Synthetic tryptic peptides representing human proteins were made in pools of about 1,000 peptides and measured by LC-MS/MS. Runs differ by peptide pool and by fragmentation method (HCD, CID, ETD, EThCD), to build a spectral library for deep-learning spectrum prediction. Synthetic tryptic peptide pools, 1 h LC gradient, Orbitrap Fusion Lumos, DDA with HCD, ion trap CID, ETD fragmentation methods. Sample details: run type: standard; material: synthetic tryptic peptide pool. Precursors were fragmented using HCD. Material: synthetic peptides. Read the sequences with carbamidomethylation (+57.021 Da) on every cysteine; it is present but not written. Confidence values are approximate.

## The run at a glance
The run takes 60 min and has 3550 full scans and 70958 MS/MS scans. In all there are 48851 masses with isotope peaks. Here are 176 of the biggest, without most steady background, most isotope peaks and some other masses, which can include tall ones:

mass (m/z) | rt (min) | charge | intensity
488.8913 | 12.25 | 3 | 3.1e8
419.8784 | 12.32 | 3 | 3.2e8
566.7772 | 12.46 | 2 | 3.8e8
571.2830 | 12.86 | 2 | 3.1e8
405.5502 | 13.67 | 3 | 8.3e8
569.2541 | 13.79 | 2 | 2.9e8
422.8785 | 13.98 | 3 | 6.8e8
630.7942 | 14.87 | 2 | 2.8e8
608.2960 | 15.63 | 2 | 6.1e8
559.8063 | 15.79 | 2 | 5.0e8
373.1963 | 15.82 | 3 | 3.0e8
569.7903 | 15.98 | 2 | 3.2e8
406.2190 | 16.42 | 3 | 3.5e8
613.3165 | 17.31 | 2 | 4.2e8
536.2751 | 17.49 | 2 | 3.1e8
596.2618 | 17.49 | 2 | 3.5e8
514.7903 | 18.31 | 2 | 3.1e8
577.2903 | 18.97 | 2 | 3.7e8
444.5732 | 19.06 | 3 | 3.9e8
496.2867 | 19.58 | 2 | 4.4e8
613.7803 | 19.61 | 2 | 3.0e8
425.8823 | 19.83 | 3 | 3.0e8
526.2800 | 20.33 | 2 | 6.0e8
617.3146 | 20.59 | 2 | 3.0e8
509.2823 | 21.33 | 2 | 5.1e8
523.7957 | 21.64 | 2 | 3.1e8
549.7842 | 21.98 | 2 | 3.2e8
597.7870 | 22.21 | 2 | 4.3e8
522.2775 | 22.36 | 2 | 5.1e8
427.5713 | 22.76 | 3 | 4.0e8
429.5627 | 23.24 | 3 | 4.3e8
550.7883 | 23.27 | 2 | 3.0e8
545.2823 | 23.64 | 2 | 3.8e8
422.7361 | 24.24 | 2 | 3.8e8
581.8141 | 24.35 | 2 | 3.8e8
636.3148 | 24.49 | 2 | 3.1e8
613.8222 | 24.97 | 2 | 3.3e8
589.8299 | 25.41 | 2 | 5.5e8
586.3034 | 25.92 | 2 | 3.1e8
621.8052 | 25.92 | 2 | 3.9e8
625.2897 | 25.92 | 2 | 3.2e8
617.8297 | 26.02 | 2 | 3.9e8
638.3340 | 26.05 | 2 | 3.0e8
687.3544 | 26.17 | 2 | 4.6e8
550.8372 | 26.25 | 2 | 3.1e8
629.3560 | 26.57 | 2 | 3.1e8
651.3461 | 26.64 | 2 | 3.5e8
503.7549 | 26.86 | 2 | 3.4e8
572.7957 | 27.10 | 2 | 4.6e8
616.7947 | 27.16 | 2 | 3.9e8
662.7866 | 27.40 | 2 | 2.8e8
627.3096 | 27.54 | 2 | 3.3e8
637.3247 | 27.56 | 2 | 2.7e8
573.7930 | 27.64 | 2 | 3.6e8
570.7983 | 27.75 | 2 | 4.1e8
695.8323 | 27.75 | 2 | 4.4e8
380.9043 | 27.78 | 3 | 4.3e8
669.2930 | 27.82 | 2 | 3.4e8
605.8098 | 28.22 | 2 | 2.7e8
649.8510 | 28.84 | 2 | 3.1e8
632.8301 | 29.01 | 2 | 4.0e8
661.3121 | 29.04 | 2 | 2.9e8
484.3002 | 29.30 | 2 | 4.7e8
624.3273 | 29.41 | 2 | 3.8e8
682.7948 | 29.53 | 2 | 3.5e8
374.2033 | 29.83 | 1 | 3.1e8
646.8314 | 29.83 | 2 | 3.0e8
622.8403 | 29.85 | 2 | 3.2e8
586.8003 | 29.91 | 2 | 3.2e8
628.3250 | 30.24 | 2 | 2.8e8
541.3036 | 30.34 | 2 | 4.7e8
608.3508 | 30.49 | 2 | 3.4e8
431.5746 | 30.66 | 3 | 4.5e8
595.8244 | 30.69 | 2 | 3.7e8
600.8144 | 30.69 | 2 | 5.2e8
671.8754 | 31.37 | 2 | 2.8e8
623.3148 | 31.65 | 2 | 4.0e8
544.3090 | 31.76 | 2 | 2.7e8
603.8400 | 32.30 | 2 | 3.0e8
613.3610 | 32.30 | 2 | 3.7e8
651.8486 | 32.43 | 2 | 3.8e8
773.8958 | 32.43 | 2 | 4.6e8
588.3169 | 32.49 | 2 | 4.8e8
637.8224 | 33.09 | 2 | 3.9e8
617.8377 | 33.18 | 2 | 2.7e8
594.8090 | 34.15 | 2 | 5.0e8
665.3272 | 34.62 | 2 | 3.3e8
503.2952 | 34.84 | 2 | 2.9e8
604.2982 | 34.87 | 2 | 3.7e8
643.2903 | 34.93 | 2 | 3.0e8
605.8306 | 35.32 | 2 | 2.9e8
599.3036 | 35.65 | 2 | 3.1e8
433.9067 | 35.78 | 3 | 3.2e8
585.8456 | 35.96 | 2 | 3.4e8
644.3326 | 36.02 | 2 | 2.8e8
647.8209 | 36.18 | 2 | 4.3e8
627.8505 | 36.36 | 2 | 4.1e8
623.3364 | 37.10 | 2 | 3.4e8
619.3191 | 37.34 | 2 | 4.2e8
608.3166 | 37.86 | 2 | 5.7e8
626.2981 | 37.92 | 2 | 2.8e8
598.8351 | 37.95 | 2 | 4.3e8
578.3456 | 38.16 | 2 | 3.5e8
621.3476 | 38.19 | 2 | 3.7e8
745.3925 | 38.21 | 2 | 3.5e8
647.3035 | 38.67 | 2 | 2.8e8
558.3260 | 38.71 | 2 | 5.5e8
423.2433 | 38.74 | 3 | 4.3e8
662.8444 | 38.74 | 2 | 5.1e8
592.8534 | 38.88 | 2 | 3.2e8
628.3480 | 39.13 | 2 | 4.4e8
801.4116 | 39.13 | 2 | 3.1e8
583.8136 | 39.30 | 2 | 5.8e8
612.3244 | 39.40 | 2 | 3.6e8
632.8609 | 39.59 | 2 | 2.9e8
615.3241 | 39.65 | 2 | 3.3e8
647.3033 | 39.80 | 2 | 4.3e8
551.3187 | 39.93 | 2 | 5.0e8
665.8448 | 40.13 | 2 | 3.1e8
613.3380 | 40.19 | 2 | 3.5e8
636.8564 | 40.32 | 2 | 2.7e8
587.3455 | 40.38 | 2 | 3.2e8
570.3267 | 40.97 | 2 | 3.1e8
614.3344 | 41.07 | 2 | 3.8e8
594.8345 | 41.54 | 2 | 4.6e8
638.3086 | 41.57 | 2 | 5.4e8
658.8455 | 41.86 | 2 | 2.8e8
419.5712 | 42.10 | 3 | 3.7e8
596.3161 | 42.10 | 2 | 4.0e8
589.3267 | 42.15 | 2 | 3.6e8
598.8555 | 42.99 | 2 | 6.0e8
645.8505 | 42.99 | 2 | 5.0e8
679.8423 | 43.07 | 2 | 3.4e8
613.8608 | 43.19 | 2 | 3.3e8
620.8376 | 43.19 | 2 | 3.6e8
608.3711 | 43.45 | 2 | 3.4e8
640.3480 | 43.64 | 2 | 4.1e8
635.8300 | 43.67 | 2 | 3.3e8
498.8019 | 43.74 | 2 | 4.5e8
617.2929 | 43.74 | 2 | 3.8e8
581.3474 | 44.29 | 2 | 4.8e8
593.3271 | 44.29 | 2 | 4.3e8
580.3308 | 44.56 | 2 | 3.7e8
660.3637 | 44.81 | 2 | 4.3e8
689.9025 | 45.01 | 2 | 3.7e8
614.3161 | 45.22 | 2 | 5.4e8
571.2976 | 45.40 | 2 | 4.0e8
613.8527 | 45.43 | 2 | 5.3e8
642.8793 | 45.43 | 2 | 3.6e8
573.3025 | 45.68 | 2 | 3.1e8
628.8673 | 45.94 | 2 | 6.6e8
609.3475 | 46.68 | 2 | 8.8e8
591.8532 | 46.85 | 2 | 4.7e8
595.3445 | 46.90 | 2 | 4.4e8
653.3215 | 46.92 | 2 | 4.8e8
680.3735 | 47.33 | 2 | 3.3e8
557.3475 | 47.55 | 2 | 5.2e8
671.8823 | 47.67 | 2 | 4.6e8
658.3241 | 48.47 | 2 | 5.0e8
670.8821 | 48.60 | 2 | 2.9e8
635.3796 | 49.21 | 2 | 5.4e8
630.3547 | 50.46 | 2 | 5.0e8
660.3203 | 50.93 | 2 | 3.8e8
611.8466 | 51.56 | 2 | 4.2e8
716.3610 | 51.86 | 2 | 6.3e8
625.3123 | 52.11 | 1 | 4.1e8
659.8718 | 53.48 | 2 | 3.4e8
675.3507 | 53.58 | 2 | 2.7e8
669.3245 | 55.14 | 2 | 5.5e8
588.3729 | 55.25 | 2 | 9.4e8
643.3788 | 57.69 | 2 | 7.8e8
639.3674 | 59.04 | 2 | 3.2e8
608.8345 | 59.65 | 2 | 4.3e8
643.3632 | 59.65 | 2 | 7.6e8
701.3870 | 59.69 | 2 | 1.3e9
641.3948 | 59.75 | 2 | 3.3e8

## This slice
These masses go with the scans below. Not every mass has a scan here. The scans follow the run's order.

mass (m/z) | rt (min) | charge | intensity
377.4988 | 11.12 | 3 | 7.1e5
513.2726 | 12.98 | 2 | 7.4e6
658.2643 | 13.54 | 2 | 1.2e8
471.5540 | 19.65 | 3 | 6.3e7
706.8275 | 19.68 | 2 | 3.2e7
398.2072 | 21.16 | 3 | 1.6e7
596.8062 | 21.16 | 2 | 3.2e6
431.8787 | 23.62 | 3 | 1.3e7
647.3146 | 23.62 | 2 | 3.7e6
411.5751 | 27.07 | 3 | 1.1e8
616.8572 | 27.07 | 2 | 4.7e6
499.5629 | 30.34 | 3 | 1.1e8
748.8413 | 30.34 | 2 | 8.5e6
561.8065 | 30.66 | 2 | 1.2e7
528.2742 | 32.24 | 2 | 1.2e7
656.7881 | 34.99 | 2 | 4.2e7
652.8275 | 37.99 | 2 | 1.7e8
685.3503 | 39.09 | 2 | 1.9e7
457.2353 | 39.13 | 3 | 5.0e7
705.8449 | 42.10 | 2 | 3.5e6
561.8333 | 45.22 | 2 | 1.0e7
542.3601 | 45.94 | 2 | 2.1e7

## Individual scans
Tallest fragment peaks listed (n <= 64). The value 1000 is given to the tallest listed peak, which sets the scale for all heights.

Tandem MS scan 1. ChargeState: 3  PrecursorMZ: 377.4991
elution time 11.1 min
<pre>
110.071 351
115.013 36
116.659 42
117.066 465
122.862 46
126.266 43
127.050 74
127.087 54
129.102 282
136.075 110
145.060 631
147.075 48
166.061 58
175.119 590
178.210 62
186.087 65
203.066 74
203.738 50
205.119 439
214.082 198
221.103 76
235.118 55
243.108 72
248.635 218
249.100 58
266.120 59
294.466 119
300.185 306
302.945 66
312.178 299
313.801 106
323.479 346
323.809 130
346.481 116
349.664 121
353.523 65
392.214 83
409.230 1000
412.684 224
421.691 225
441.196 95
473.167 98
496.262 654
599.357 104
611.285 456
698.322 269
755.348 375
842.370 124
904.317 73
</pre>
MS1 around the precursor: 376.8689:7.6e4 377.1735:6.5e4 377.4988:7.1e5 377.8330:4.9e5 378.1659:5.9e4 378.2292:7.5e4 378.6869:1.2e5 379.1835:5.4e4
Possible peptides:
  GSSGSGSDSPHR (near certain)
What each peak is: {"175.119": "y1", "312.178": "y2", "409.230": "y3", "205.119": "y3^2+", "496.262": "y4", "248.635": "y4^2+", "611.285": "y5", "698.322": "y6", "349.664": "y6^2+", "755.348": "y7", "842.370": "y8", "421.691": "y8^2+", "145.060": "b2", "412.684": "y8-H2O^2+", "441.196": "y9-H2O^2+", "127.050": "b2-H2O", "214.082": "b3-H2O", "117.066": "a2", "203.066": "int SD", "235.118": "int PH", "110.071": "immonium H"}

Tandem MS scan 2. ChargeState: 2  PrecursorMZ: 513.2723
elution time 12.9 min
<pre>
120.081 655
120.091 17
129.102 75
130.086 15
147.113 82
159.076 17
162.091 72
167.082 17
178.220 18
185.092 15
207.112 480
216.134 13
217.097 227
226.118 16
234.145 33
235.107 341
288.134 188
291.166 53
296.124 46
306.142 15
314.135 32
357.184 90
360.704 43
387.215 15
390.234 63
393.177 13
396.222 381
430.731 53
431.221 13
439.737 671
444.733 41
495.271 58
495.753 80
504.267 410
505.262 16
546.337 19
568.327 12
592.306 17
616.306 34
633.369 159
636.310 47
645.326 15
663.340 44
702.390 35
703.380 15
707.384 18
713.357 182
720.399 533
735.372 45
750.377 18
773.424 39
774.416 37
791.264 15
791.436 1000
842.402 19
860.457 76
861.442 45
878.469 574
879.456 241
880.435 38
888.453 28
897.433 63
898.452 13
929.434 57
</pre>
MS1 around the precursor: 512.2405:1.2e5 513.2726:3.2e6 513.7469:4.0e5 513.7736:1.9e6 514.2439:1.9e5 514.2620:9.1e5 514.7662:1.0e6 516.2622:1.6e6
Possible peptides:
  FSASSRVGSK (near certain)
What each peak is: {"147.113": "y1", "234.145": "y2", "291.166": "y3", "390.234": "y4", "546.337": "y5", "633.369": "y6", "720.399": "y7", "360.704": "y7^2+", "791.436": "y8", "396.222": "y8^2+", "878.469": "y9", "439.737": "y9^2+", "235.107": "b2", "306.142": "b3", "393.177": "b4", "636.310": "b6", "735.372": "b7", "129.102": "y1-H2O", "130.086": "y1-NH3", "216.134": "y2-H2O", "702.390": "y7-H2O", "703.380": "y7-NH3", "773.424": "y8-H2O", "387.215": "y8-H2O^2+", "860.457": "y9-H2O", "430.731": "y9-H2O^2+", "217.097": "b2-H2O", "288.134": "b3-H2O", "207.112": "a2", "707.384": "a7", "504.267": "precursor-H2O^2+", "159.076": "int SA", "120.081": "immonium F", "774.416": "y8-H2O isotope"}

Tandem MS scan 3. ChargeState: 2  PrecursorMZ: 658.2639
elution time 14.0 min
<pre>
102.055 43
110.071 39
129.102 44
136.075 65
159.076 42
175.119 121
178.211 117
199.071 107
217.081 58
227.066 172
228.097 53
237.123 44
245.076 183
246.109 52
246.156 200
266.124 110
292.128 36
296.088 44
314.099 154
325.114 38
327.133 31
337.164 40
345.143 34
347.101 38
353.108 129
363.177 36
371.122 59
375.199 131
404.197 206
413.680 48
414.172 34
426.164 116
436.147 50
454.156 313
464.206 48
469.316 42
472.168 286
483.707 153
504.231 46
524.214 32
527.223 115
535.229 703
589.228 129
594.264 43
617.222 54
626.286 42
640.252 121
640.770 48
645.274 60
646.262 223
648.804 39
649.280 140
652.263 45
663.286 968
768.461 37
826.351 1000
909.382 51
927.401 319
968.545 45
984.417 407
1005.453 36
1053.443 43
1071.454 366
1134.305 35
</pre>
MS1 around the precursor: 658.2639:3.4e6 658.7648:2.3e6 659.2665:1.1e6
Possible peptides:
  EDSGTYQCEAR (near certain)
What each peak is: {"175.119": "y1", "246.156": "y2", "375.199": "y3", "535.229": "y4", "663.286": "y5", "826.351": "y6", "413.680": "y6^2+", "927.401": "y7", "464.206": "y7^2+", "984.417": "y8", "1071.454": "y9", "245.076": "b2", "645.274": "y5-H2O", "646.262": "y5-NH3", "909.382": "y7-H2O", "483.707": "y8-H2O^2+", "1053.443": "y9-H2O", "527.223": "y9-H2O^2+", "227.066": "b2-H2O", "314.099": "b3-H2O", "371.122": "b4-H2O", "472.168": "b5-H2O", "102.055": "a1", "217.081": "a2", "159.076": "int GT", "228.097": "int SGT-H2O", "246.109": "int SGT", "292.128": "int YQ", "136.075": "immonium Y"}

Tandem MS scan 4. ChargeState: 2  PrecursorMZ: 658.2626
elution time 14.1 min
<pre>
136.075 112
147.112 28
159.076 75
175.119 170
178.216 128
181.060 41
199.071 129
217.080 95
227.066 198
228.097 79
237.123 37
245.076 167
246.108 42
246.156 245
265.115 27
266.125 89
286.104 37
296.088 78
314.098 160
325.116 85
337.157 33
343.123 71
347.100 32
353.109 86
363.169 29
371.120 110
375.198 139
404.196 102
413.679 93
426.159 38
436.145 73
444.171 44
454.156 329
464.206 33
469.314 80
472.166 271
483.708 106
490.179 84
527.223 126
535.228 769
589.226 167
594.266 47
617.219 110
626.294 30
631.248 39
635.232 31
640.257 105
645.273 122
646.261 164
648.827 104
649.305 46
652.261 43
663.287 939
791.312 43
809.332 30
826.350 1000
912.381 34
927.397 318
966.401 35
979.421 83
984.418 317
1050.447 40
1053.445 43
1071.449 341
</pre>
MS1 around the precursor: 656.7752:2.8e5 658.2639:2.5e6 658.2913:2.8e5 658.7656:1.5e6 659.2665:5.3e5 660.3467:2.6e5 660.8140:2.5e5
Same precursor as scan 3 and at about the same time. The peaks in common include that scan's y4, y5, y6, y6^2+, y7, y7^2+, y8 and y9.
Possible peptides:
  EDSGTYQCEAR (near certain)
What each peak is: {"175.119": "y1", "246.156": "y2", "375.198": "y3", "535.228": "y4", "663.287": "y5", "826.350": "y6", "413.679": "y6^2+", "927.397": "y7", "464.206": "y7^2+", "984.418": "y8", "1071.449": "y9", "245.076": "b2", "490.179": "b5", "645.273": "y5-H2O", "646.261": "y5-NH3", "966.401": "y8-H2O", "483.708": "y8-H2O^2+", "1053.445": "y9-H2O", "527.223": "y9-H2O^2+", "227.066": "b2-H2O", "314.098": "b3-H2O", "371.120": "b4-H2O", "472.166": "b5-H2O", "635.232": "b6-H2O", "217.080": "a2", "159.076": "int GT", "228.097": "int SGT-H2O", "237.123": "int TY-CO", "246.108": "int SGT", "265.115": "int TY", "136.075": "immonium Y"}

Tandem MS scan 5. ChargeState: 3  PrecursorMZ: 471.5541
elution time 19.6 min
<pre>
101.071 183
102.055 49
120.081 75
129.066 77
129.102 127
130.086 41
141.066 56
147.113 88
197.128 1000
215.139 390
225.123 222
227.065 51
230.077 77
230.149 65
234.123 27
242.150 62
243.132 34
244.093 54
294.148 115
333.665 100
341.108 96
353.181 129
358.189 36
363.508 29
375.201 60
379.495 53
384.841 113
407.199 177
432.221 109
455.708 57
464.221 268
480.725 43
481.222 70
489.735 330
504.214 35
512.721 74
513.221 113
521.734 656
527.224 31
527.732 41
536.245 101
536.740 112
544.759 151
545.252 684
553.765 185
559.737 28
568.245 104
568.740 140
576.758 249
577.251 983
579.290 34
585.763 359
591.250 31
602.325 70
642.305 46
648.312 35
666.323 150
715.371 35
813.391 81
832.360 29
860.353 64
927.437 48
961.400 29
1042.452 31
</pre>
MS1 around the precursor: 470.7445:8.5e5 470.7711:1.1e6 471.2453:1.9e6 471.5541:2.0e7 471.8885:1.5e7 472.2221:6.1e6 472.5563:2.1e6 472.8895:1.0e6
Possible peptides:
  ELQDNFSREM[+15.9949]K (near certain)
What each peak is: {"147.113": "y1", "294.148": "y2", "579.290": "y4", "666.323": "y5", "333.665": "y5^2+", "813.391": "y6", "407.199": "y6^2+", "927.437": "y7", "464.221": "y7^2+", "1042.452": "y8", "521.734": "y8^2+", "585.763": "y9^2+", "642.305": "y10^2+", "243.132": "b2", "129.102": "y1-H2O", "130.086": "y1-NH3", "230.149": "y2-CH4SO", "602.325": "y5-CH4SO", "648.312": "y5-H2O", "375.201": "y6-CH4SO^2+", "432.221": "y7-CH4SO^2+", "455.708": "y7-NH3^2+", "489.735": "y8-CH4SO^2+", "513.221": "y8-NH3^2+", "553.765": "y9-CH4SO^2+", "576.758": "y9-H2O^2+", "577.251": "y9-NH3^2+", "225.123": "b2-H2O", "353.181": "b3-H2O", "102.055": "a1", "215.139": "a2", "230.077": "int DN", "242.150": "int LQ", "244.093": "int QD", "101.071": "immonium Q", "120.081": "immonium F"}

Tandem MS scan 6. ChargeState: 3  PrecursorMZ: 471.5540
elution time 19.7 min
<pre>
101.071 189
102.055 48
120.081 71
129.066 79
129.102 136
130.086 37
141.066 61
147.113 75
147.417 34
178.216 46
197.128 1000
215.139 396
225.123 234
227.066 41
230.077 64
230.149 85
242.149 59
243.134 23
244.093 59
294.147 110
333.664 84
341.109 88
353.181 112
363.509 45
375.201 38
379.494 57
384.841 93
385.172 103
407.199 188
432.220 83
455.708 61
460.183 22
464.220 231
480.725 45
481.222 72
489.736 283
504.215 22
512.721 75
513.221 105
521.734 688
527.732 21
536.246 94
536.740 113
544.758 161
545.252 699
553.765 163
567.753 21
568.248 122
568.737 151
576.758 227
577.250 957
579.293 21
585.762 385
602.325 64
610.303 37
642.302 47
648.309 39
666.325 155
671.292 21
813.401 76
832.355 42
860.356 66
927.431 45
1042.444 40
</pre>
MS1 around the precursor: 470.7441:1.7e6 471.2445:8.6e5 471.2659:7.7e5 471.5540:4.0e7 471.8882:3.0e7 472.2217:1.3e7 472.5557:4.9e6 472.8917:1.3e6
Same precursor as scan 5 and at about the same time. Shared peaks include that scan's y5, y5^2+, y6^2+, y7, y7^2+, y8^2+, y9^2+ and y10^2+.
Possible peptides:
  ELQDNFSREM[+15.9949]K (near certain)
What each peak is: {"147.113": "y1", "294.147": "y2", "579.293": "y4", "666.325": "y5", "333.664": "y5^2+", "407.199": "y6^2+", "927.431": "y7", "464.220": "y7^2+", "521.734": "y8^2+", "585.762": "y9^2+", "642.302": "y10^2+", "243.134": "b2", "129.102": "y1-H2O", "130.086": "y1-NH3", "230.149": "y2-CH4SO", "602.325": "y5-CH4SO", "648.309": "y5-H2O", "375.201": "y6-CH4SO^2+", "432.220": "y7-CH4SO^2+", "455.708": "y7-NH3^2+", "489.736": "y8-CH4SO^2+", "513.221": "y8-NH3^2+", "553.765": "y9-CH4SO^2+", "576.758": "y9-H2O^2+", "577.250": "y9-NH3^2+", "610.303": "y10-CH4SO^2+", "225.123": "b2-H2O", "353.181": "b3-H2O", "102.055": "a1", "215.139": "a2", "230.077": "int DN", "242.149": "int LQ", "244.093": "int QD", "101.071": "immonium Q", "120.081": "immonium F"}

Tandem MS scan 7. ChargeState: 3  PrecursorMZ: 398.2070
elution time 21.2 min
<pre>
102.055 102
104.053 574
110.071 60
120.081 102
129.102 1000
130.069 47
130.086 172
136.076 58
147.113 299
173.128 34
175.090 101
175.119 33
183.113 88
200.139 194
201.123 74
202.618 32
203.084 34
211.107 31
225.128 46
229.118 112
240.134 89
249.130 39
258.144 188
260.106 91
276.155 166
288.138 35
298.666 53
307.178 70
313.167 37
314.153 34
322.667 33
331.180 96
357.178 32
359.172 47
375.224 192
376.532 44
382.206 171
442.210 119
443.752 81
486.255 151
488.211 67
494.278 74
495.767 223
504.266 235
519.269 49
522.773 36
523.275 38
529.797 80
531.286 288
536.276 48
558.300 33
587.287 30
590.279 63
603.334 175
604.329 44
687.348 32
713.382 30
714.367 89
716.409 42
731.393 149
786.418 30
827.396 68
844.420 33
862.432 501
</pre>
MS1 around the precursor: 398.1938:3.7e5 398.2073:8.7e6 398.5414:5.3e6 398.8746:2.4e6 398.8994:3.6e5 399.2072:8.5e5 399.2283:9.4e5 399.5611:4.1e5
Possible peptides:
  MAKMQVEVEK (near certain)
What each peak is: {"147.113": "y1", "276.155": "y2", "375.224": "y3", "504.266": "y4", "603.334": "y5", "731.393": "y6", "862.432": "y7", "495.767": "y8^2+", "531.286": "y9^2+", "203.084": "b2", "331.180": "b3", "590.279": "b5", "129.102": "y1-H2O", "130.086": "y1-NH3", "258.144": "y2-H2O", "130.069": "y2-NH3^2+", "486.255": "y4-H2O", "713.382": "y6-H2O", "714.367": "y6-NH3", "844.420": "y7-H2O", "522.773": "y9-NH3^2+", "313.167": "b3-H2O", "314.153": "b3-NH3", "175.090": "a2", "200.139": "int AK", "201.123": "int VE-CO", "211.107": "int VE-H2O", "229.118": "int VE", "260.106": "int MQ", "357.178": "int QVE", "359.172": "int MQV", "488.211": "int MQVE", "102.055": "immonium E", "104.053": "immonium M", "523.275": "y9-NH3^2+ isotope", "604.329": "y5 isotope"}

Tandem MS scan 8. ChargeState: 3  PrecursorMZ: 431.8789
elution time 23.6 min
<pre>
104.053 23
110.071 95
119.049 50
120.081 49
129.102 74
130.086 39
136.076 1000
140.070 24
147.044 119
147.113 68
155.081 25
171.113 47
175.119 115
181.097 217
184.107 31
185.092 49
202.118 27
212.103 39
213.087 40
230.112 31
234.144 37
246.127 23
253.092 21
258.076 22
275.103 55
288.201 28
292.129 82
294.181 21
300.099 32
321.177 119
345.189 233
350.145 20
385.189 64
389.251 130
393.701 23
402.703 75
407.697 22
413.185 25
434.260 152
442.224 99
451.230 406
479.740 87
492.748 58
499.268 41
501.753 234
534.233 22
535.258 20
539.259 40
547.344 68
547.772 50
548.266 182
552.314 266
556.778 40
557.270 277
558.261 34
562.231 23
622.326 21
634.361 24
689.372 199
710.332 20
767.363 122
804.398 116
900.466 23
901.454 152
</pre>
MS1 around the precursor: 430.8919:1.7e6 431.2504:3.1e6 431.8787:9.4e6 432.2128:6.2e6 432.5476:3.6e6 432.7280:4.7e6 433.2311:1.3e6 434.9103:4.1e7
Possible peptides:
  YQTPDHYTLR (near certain)
What each peak is: {"175.119": "y1", "288.201": "y2", "389.251": "y3", "552.314": "y4", "689.372": "y5", "345.189": "y5^2+", "804.398": "y6", "402.703": "y6^2+", "901.454": "y7", "451.230": "y7^2+", "501.753": "y8^2+", "292.129": "b2", "393.701": "y6-H2O^2+", "442.224": "y7-H2O^2+", "492.748": "y8-H2O^2+", "556.778": "y9-H2O^2+", "557.270": "y9-NH3^2+", "275.103": "b2-NH3", "185.092": "int PD-CO", "202.118": "int QT-CO", "212.103": "int QT-H2O", "213.087": "int PD", "230.112": "int QT", "253.092": "int DH", "350.145": "int PDH", "110.071": "immonium H", "136.076": "immonium Y"}

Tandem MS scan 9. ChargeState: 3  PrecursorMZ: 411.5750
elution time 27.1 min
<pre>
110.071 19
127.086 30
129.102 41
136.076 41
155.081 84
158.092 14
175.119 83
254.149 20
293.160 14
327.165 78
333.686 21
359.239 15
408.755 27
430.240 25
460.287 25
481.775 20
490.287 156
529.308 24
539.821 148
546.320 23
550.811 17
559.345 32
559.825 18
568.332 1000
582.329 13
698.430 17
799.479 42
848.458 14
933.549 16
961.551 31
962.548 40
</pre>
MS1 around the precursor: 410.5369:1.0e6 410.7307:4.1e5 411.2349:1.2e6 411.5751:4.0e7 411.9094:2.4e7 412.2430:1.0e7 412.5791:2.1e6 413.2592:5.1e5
Possible peptides:
  PGVYTRVTALR (near certain)
What each peak is: {"175.119": "y1", "359.239": "y3", "460.287": "y4", "408.755": "y7^2+", "490.287": "y8^2+", "539.821": "y9^2+", "568.332": "y10^2+", "155.081": "b2", "254.149": "b3", "158.092": "y1-NH3", "698.430": "y6-NH3", "799.479": "y7-NH3", "961.551": "y8-H2O", "962.548": "y8-NH3", "481.775": "y8-NH3^2+", "127.086": "a2", "136.076": "immonium Y"}

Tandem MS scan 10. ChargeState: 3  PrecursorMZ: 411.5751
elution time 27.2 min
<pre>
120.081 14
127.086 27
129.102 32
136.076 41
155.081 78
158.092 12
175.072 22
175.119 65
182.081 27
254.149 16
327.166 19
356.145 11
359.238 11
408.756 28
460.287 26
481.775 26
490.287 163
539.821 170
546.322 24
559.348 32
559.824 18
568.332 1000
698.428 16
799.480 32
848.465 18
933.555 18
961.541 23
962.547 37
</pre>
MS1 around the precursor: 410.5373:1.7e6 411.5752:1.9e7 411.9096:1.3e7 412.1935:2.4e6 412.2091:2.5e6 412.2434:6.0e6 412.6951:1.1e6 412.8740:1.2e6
The same precursor as scan 9 and at about the same time. Recurring here: that scan's b3, y1, y3, y4, y7^2+, y8^2+, y9^2+ and y10^2+.
Possible peptides:
  PGVYTRVTALR (near certain)
What each peak is: {"175.119": "y1", "359.238": "y3", "460.287": "y4", "408.756": "y7^2+", "490.287": "y8^2+", "539.821": "y9^2+", "568.332": "y10^2+", "155.081": "b2", "254.149": "b3", "158.092": "y1-NH3", "698.428": "y6-NH3", "799.480": "y7-NH3", "962.547": "y8-NH3", "481.775": "y8-NH3^2+", "559.824": "y10-NH3^2+", "127.086": "a2", "136.076": "immonium Y"}

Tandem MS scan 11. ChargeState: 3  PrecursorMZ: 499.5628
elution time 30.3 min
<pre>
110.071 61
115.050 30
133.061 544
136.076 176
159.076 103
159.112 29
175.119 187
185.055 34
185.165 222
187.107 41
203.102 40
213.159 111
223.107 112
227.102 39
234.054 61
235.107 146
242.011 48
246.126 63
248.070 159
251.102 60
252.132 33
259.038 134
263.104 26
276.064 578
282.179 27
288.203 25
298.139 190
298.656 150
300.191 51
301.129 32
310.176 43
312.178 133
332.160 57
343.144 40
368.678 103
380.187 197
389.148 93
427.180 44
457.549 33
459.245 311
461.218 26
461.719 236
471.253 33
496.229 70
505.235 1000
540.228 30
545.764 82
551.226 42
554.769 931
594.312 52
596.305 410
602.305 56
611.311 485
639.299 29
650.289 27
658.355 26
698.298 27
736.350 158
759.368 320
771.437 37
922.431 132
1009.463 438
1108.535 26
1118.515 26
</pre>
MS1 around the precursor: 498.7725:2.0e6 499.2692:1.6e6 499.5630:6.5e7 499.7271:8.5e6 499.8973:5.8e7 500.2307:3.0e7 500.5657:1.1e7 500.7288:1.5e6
Possible peptides:
  DCLVSYYHFHR (near certain)
What each peak is: {"175.119": "y1", "312.178": "y2", "459.245": "y3", "596.305": "y4", "298.656": "y4^2+", "759.368": "y5", "380.187": "y5^2+", "922.431": "y6", "461.719": "y6^2+", "1009.463": "y7", "505.235": "y7^2+", "1108.535": "y8", "554.769": "y8^2+", "611.311": "y9^2+", "461.218": "y10^3+", "276.064": "b2", "389.148": "b3", "496.229": "y7-H2O^2+", "545.764": "y8-H2O^2+", "602.305": "y9-H2O^2+", "248.070": "a2", "159.112": "int VS-CO", "185.165": "int LV-CO", "187.107": "int VS", "213.159": "int LV", "223.107": "int SY-CO", "251.102": "int SY", "282.179": "int LVS-H2O", "300.191": "int LVS", "301.129": "int YH", "551.226": "int SYYH", "110.071": "immonium H", "136.076": "immonium Y"}

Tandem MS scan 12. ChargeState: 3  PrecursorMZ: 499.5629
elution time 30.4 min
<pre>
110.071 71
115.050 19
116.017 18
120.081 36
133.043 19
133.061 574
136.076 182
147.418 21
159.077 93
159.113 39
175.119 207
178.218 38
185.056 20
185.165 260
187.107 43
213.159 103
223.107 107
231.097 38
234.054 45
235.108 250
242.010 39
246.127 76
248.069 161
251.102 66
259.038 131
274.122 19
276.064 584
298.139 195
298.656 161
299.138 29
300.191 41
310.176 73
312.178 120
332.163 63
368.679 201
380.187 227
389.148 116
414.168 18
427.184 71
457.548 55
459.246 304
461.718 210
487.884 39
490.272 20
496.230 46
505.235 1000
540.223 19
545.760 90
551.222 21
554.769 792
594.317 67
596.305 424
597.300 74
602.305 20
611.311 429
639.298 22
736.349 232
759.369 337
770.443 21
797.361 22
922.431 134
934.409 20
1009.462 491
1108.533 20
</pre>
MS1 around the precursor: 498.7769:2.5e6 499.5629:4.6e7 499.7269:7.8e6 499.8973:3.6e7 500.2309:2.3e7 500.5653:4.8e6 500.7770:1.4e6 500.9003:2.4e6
Same precursor as scan 11 and at about the same time. The peaks in common include scan 11's y5^2+, y6, y6^2+, y7, y7^2+, y8, y8^2+ and y9^2+.
Possible peptides:
  DCLVSYYHFHR (near certain)
What each peak is: {"175.119": "y1", "312.178": "y2", "459.246": "y3", "596.305": "y4", "298.656": "y4^2+", "759.369": "y5", "380.187": "y5^2+", "922.431": "y6", "461.718": "y6^2+", "1009.462": "y7", "505.235": "y7^2+", "1108.533": "y8", "554.769": "y8^2+", "611.311": "y9^2+", "276.064": "b2", "389.148": "b3", "496.230": "y7-H2O^2+", "545.760": "y8-H2O^2+", "602.305": "y9-H2O^2+", "248.069": "a2", "159.113": "int VS-CO", "185.165": "int LV-CO", "187.107": "int VS", "213.159": "int LV", "223.107": "int SY-CO", "246.127": "int CL-CO", "251.102": "int SY", "274.122": "int CL", "300.191": "int LVS", "414.168": "int SYY", "551.222": "int SYYH", "110.071": "immonium H", "120.081": "immonium F", "133.043": "immonium C(cam)", "136.076": "immonium Y", "597.300": "y4 isotope"}

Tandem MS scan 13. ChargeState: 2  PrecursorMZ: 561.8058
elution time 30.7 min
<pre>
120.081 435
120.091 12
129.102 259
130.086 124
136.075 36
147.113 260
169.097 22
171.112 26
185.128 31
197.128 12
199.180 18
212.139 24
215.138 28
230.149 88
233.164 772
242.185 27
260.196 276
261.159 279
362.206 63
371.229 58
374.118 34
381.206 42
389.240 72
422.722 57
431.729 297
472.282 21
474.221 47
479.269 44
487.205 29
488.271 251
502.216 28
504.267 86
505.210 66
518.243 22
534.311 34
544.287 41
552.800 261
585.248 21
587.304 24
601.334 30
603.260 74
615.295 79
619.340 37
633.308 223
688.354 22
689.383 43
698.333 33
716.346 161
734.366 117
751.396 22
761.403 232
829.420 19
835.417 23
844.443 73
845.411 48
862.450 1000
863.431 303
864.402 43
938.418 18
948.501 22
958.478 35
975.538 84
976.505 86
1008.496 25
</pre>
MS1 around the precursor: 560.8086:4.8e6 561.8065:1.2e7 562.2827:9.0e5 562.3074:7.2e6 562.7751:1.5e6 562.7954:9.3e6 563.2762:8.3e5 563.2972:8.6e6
Possible peptides:
  FLTKEDELK (near certain)
What each peak is: {"147.113": "y1", "260.196": "y2", "389.240": "y3", "504.267": "y4", "633.308": "y5", "761.403": "y6", "381.206": "y6^2+", "862.450": "y7", "431.729": "y7^2+", "975.538": "y8", "488.271": "y8^2+", "261.159": "b2", "362.206": "b3", "619.340": "b5", "734.366": "b6", "976.505": "b8", "129.102": "y1-H2O", "130.086": "y1-NH3", "242.185": "y2-H2O", "371.229": "y3-H2O", "615.295": "y5-H2O", "844.443": "y7-H2O", "422.722": "y7-H2O^2+", "479.269": "y8-H2O^2+", "601.334": "b5-H2O", "845.411": "b7-H2O", "958.478": "b8-H2O", "233.164": "a2", "948.501": "a8", "552.800": "precursor-H2O^2+", "197.128": "int LT-H2O", "212.139": "int TK-H2O", "215.138": "int LT", "230.149": "int TK", "374.118": "int EDE", "472.282": "int LTKE", "474.221": "int TKED", "487.205": "int EDEL", "502.216": "int KEDE", "120.081": "immonium F"}

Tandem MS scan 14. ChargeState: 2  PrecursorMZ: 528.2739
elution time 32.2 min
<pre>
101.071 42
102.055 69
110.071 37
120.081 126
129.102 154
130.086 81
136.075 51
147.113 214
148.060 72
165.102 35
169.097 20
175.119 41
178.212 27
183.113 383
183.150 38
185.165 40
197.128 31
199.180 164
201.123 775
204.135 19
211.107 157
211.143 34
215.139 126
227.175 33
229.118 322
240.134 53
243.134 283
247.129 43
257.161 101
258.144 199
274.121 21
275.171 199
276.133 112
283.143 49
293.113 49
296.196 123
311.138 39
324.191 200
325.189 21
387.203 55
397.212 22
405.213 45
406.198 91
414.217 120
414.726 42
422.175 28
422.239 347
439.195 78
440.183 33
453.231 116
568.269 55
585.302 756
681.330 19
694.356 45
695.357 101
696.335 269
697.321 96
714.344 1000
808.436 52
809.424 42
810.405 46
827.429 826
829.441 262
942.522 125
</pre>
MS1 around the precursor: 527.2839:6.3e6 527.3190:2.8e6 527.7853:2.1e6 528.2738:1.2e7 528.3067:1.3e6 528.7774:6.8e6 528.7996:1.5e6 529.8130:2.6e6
Possible peptides:
  EVIEYFQK (near certain)
What each peak is: {"147.113": "y1", "275.171": "y2", "422.239": "y3", "585.302": "y4", "714.344": "y5", "827.429": "y6", "414.217": "y6^2+", "229.118": "b2", "129.102": "y1-H2O", "130.086": "y1-NH3", "257.161": "y2-H2O", "258.144": "y2-NH3", "405.213": "y3-NH3", "696.335": "y5-H2O", "697.321": "y5-NH3", "809.424": "y6-H2O", "810.405": "y6-NH3", "211.107": "b2-H2O", "324.191": "b3-H2O", "453.231": "b4-H2O", "102.055": "a1", "201.123": "a2", "215.139": "int IE-CO", "243.134": "int IE", "276.133": "int FQ", "283.143": "int YF-CO", "293.113": "int EY", "311.138": "int YF", "406.198": "int IEY", "422.175": "int EYF-H2O", "439.195": "int YFQ", "440.183": "int EYF", "101.071": "immonium Q", "120.081": "immonium F", "136.075": "immonium Y", "325.189": "b3-H2O isotope", "414.726": "y6^2+ isotope"}

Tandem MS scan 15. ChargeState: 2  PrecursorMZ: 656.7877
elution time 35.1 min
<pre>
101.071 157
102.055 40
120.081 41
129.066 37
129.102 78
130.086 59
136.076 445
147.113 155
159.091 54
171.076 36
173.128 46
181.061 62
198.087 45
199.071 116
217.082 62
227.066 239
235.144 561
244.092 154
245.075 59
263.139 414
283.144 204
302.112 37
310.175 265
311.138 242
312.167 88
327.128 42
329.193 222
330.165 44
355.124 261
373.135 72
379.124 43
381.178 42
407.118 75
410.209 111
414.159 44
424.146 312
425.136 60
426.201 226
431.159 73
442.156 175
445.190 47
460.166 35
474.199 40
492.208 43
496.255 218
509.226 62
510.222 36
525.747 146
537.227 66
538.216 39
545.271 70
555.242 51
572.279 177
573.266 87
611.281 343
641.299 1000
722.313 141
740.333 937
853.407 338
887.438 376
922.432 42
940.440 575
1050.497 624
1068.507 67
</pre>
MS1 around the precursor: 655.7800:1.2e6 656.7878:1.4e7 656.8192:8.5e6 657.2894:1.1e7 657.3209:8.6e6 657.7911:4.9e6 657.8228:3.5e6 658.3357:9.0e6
Possible peptides:
  EDQSIEDWYK (near certain)
What each peak is: {"147.113": "y1", "310.175": "y2", "496.255": "y3", "611.281": "y4", "740.333": "y5", "853.407": "y6", "940.440": "y7", "1068.507": "y8", "245.075": "b2", "373.135": "b3", "460.166": "b4", "129.102": "y1-H2O", "130.086": "y1-NH3", "722.313": "y5-H2O", "922.432": "y7-H2O", "1050.497": "y8-H2O", "525.747": "y8-H2O^2+", "227.066": "b2-H2O", "355.124": "b3-H2O", "442.156": "b4-H2O", "555.242": "b5-H2O", "102.055": "a1", "217.082": "a2", "244.092": "int DQ", "302.112": "int DW", "330.165": "int SIE", "431.159": "int EDW", "445.190": "int SIED", "101.071": "immonium Q", "136.076": "immonium Y", "159.091": "immonium W"}

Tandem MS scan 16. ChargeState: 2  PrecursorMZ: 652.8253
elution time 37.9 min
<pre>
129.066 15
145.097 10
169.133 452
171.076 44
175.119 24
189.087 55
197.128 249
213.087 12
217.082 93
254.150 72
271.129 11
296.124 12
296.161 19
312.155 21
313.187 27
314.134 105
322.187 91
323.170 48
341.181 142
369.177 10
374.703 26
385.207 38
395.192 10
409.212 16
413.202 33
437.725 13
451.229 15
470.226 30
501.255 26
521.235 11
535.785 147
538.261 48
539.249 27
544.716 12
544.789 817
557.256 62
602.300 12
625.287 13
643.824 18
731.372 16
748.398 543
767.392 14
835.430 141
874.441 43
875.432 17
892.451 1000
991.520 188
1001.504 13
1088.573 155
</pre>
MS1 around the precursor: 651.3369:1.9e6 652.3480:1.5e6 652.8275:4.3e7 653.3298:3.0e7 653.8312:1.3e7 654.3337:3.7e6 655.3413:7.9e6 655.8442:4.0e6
Possible peptides:
  TDPVGSPLSEFR (near certain)
What each peak is: {"175.119": "y1", "322.187": "y2", "451.229": "y3", "538.261": "y4", "748.398": "y6", "374.703": "y6^2+", "835.430": "y7", "892.451": "y8", "991.520": "y9", "1088.573": "y10", "544.789": "y10^2+", "602.300": "y11^2+", "217.082": "b2", "314.134": "b3", "413.202": "b4", "470.226": "b5", "557.256": "b6", "767.392": "b8", "521.235": "y4-NH3", "731.372": "y6-NH3", "409.212": "y7-H2O^2+", "874.441": "y8-H2O", "875.432": "y8-NH3", "437.725": "y8-H2O^2+", "535.785": "y10-H2O^2+", "296.124": "b3-H2O", "395.192": "b4-H2O", "539.249": "b6-H2O", "189.087": "a2", "385.207": "a4", "643.824": "precursor-H2O^2+", "169.133": "int PV-CO", "197.128": "int PV", "213.087": "int DP", "254.150": "int PVG", "312.155": "int DPV", "341.181": "int PVGS", "369.177": "int DPVG"}

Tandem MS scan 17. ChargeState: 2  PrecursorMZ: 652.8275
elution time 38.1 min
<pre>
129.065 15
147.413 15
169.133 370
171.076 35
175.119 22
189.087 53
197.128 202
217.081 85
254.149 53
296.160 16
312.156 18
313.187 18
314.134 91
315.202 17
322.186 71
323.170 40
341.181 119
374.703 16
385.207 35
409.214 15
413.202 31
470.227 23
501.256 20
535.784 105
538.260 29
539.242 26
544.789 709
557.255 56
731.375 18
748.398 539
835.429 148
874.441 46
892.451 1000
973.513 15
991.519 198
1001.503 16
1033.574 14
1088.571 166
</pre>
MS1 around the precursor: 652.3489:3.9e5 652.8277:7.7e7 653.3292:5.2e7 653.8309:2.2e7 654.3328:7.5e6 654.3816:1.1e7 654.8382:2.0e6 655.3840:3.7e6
Same precursor as scan 16 and at about the same time. Shared peaks include scan 16's y4, y6, y6^2+, y7, y8, y9, y10 and y10^2+.
Possible peptides:
  TDPVGSPLSEFR (near certain)
What each peak is: {"175.119": "y1", "322.186": "y2", "538.260": "y4", "748.398": "y6", "374.703": "y6^2+", "835.429": "y7", "892.451": "y8", "991.519": "y9", "1088.571": "y10", "544.789": "y10^2+", "217.081": "b2", "314.134": "b3", "413.202": "b4", "470.227": "b5", "557.255": "b6", "731.375": "y6-NH3", "409.214": "y7-H2O^2+", "874.441": "y8-H2O", "973.513": "y9-H2O", "535.784": "y10-H2O^2+", "539.242": "b6-H2O", "189.087": "a2", "385.207": "a4", "169.133": "int PV-CO", "197.128": "int PV", "254.149": "int PVG", "312.156": "int DPV", "341.181": "int PVGS"}

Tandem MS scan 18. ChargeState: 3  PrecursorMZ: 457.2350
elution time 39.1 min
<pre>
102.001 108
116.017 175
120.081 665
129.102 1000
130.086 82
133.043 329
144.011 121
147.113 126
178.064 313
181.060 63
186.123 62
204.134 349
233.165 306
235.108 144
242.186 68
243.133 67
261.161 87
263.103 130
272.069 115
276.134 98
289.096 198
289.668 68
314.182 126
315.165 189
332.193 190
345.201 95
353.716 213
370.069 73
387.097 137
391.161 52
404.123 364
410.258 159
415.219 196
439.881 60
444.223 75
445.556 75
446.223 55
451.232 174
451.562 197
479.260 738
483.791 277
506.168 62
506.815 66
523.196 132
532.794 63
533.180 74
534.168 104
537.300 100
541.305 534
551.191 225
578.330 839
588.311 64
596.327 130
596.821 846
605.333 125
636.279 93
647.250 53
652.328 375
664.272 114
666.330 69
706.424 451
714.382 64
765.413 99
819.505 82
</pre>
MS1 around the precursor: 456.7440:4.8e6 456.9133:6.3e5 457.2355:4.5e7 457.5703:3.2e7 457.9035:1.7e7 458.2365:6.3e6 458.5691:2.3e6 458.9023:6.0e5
Possible peptides:
  CQDFLKVFQGK (near certain)
What each peak is: {"147.113": "y1", "204.134": "y2", "332.193": "y3", "479.260": "y4", "578.330": "y5", "289.668": "y5^2+", "706.424": "y6", "353.716": "y6^2+", "819.505": "y7", "410.258": "y7^2+", "483.791": "y8^2+", "541.305": "y9^2+", "605.333": "y10^2+", "289.096": "b2", "404.123": "b3", "551.191": "b4", "664.272": "b5", "446.223": "b7^2+", "129.102": "y1-H2O", "130.086": "y1-NH3", "186.123": "y2-H2O", "314.182": "y3-H2O", "315.165": "y3-NH3", "345.201": "y6-NH3^2+", "532.794": "y9-NH3^2+", "596.327": "y10-H2O^2+", "596.821": "y10-NH3^2+", "272.069": "b2-NH3", "387.097": "b3-NH3", "533.180": "b4-H2O", "534.168": "b4-NH3", "647.250": "b5-NH3", "133.043": "a1", "523.196": "a4", "636.279": "a5", "451.232": "precursor-H2O^3+", "451.562": "precursor-NH3^3+", "233.165": "int FL-CO", "235.108": "int DF-CO", "242.186": "int LK", "261.161": "int FL", "263.103": "int DF", "276.134": "int FQ", "391.161": "int QDF", "120.081": "immonium F"}

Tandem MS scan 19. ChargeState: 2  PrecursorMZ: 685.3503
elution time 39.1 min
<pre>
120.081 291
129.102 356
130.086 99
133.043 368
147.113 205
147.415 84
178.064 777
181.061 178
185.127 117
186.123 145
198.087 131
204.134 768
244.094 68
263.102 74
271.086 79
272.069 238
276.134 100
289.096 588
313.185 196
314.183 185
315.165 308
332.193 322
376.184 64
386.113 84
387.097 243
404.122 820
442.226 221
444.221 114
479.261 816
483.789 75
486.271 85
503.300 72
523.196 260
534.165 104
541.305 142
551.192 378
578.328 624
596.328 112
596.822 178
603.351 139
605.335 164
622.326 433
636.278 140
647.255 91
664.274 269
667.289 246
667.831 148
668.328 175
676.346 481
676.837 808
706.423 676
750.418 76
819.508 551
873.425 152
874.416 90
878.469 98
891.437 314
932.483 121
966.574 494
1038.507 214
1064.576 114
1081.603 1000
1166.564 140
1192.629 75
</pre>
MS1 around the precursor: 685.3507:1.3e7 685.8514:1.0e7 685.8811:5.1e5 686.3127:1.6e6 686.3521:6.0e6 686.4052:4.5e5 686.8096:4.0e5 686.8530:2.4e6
Same neutral mass as scan 18, at another charge and at about the same time. Recurring here: that scan's y3, y4, y5, y6, y7, y8^2+, y9^2+ and y10^2+.
Possible peptides:
  CQDFLKVFQGK (near certain)
What each peak is: {"147.113": "y1", "204.134": "y2", "332.193": "y3", "479.261": "y4", "578.328": "y5", "706.423": "y6", "819.508": "y7", "966.574": "y8", "483.789": "y8^2+", "1081.603": "y9", "541.305": "y9^2+", "605.335": "y10^2+", "289.096": "b2", "404.122": "b3", "551.192": "b4", "664.274": "b5", "891.437": "b7", "1038.507": "b8", "1166.564": "b9", "129.102": "y1-H2O", "130.086": "y1-NH3", "186.123": "y2-H2O", "314.183": "y3-H2O", "315.165": "y3-NH3", "1064.576": "y9-NH3", "1192.629": "y10-NH3", "596.328": "y10-H2O^2+", "596.822": "y10-NH3^2+", "271.086": "b2-H2O", "272.069": "b2-NH3", "386.113": "b3-H2O", "387.097": "b3-NH3", "534.165": "b4-NH3", "873.425": "b7-H2O", "874.416": "b7-NH3", "133.043": "a1", "523.196": "a4", "636.278": "a5", "676.346": "precursor-H2O^2+", "676.837": "precursor-NH3^2+", "244.094": "int QD", "263.102": "int DF", "276.134": "int FQ", "376.184": "int DFL", "503.300": "int KVFQ", "120.081": "immonium F"}

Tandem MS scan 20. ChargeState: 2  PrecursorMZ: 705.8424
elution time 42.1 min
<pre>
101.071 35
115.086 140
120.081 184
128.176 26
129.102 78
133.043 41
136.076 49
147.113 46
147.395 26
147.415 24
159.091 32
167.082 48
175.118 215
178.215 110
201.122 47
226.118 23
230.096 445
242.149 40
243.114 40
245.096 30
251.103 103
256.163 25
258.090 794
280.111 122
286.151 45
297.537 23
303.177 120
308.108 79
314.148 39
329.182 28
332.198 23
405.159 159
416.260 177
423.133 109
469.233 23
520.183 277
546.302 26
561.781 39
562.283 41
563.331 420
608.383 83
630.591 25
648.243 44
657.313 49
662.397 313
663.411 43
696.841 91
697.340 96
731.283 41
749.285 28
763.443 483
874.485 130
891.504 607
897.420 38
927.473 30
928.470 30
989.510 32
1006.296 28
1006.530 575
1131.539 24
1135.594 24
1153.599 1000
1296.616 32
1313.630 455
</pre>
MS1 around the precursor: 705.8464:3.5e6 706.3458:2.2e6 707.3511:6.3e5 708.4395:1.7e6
Possible peptides:
  PCFDQTVFLQR (near certain)
What each peak is: {"175.118": "y1", "303.177": "y2", "416.260": "y3", "563.331": "y4", "662.397": "y5", "763.443": "y6", "891.504": "y7", "1006.530": "y8", "1153.599": "y9", "1313.630": "y10", "657.313": "y10^2+", "258.090": "b2", "405.159": "b3", "520.183": "b4", "648.243": "b5", "749.285": "b6", "286.151": "y2-NH3", "546.302": "y4-NH3", "874.485": "y7-NH3", "989.510": "y8-NH3", "1135.594": "y9-H2O", "731.283": "b6-H2O", "230.096": "a2", "696.841": "precursor-H2O^2+", "201.122": "int TV", "242.149": "int LQ", "280.111": "int CF-CO", "308.108": "int CF", "329.182": "int QTV", "423.133": "int CFD", "101.071": "immonium Q", "120.081": "immonium F", "133.043": "immonium C(cam)", "663.411": "y5 isotope", "697.340": "precursor-H2O^2+ isotope"}

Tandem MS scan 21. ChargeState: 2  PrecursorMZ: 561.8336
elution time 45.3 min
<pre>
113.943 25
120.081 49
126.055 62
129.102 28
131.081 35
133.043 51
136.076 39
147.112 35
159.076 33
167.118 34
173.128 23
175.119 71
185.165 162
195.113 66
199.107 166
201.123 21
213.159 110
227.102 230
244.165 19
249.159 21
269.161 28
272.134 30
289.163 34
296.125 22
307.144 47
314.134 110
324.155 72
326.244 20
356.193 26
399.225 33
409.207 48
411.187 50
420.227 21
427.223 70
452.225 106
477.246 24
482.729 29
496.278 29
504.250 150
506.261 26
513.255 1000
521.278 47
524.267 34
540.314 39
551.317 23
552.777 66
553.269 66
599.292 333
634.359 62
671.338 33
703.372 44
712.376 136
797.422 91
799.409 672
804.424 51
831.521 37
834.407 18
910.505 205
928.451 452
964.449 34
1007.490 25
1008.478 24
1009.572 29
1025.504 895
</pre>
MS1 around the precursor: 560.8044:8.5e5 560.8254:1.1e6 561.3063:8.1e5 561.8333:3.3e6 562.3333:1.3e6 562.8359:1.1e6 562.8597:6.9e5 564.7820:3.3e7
Possible peptides:
  IVLYLTLCK (near certain)
What each peak is: {"147.112": "y1", "307.144": "y2", "420.227": "y3", "521.278": "y4", "634.359": "y5", "797.422": "y6", "910.505": "y7", "1009.572": "y8", "213.159": "b2", "326.244": "b3", "129.102": "y1-H2O", "504.250": "y4-NH3", "185.165": "a2", "133.043": "immonium C(cam)", "136.076": "immonium Y"}

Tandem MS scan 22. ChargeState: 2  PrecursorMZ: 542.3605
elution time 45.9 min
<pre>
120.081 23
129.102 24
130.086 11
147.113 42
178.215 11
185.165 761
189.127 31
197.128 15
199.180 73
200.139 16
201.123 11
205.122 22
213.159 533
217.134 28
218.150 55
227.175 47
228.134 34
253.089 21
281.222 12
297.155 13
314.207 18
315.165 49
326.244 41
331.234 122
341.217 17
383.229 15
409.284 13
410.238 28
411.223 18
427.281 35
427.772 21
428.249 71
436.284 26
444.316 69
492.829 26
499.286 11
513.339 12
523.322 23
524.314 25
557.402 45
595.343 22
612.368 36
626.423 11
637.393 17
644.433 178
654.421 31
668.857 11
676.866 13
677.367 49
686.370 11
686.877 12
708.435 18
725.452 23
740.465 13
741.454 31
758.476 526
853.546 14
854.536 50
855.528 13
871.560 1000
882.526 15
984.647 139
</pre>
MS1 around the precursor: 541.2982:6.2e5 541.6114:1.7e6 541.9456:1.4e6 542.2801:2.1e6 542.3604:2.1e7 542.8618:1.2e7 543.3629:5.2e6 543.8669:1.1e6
Possible peptides:
  VLLNSLILAK (near certain)
What each peak is: {"147.113": "y1", "218.150": "y2", "331.234": "y3", "444.316": "y4", "557.402": "y5", "644.433": "y6", "758.476": "y7", "871.560": "y8", "436.284": "y8^2+", "984.647": "y9", "492.829": "y9^2+", "213.159": "b2", "326.244": "b3", "129.102": "y1-H2O", "130.086": "y1-NH3", "200.139": "y2-H2O", "201.123": "y2-NH3", "314.207": "y3-NH3", "626.423": "y6-H2O", "740.465": "y7-H2O", "741.454": "y7-NH3", "853.546": "y8-H2O", "854.536": "y8-NH3", "427.772": "y8-NH3^2+", "185.165": "a2", "199.180": "int LL-CO", "227.175": "int LL", "228.134": "int LN", "297.155": "int LNS-H2O", "315.165": "int LNS", "341.217": "int LLN", "428.249": "int LLNS", "855.528": "y8-NH3 isotope"}

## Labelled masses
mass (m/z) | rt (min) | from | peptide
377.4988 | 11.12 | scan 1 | GSSGSGSDSPHR
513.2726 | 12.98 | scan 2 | FSASSRVGSK
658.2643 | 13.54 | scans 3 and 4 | EDSGTYQCEAR
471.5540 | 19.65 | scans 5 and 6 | ELQDNFSREM[+15.9949]K
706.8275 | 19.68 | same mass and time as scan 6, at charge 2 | ELQDNFSREM[+15.9949]K
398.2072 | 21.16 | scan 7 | MAKMQVEVEK
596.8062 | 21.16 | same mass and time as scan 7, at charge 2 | MAKMQVEVEK
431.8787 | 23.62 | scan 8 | YQTPDHYTLR
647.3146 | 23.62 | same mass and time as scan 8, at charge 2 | YQTPDHYTLR
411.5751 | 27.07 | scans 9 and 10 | PGVYTRVTALR
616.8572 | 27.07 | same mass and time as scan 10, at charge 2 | PGVYTRVTALR
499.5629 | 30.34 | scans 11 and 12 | DCLVSYYHFHR
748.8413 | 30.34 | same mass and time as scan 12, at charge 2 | DCLVSYYHFHR
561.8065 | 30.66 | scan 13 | FLTKEDELK
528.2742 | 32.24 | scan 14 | EVIEYFQK
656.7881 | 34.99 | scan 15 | EDQSIEDWYK
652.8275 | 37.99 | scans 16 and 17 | TDPVGSPLSEFR
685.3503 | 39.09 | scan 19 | CQDFLKVFQGK
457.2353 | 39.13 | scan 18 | CQDFLKVFQGK
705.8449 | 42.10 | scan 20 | PCFDQTVFLQR
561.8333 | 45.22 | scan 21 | IVLYLTLCK
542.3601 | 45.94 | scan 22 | VLLNSLILAK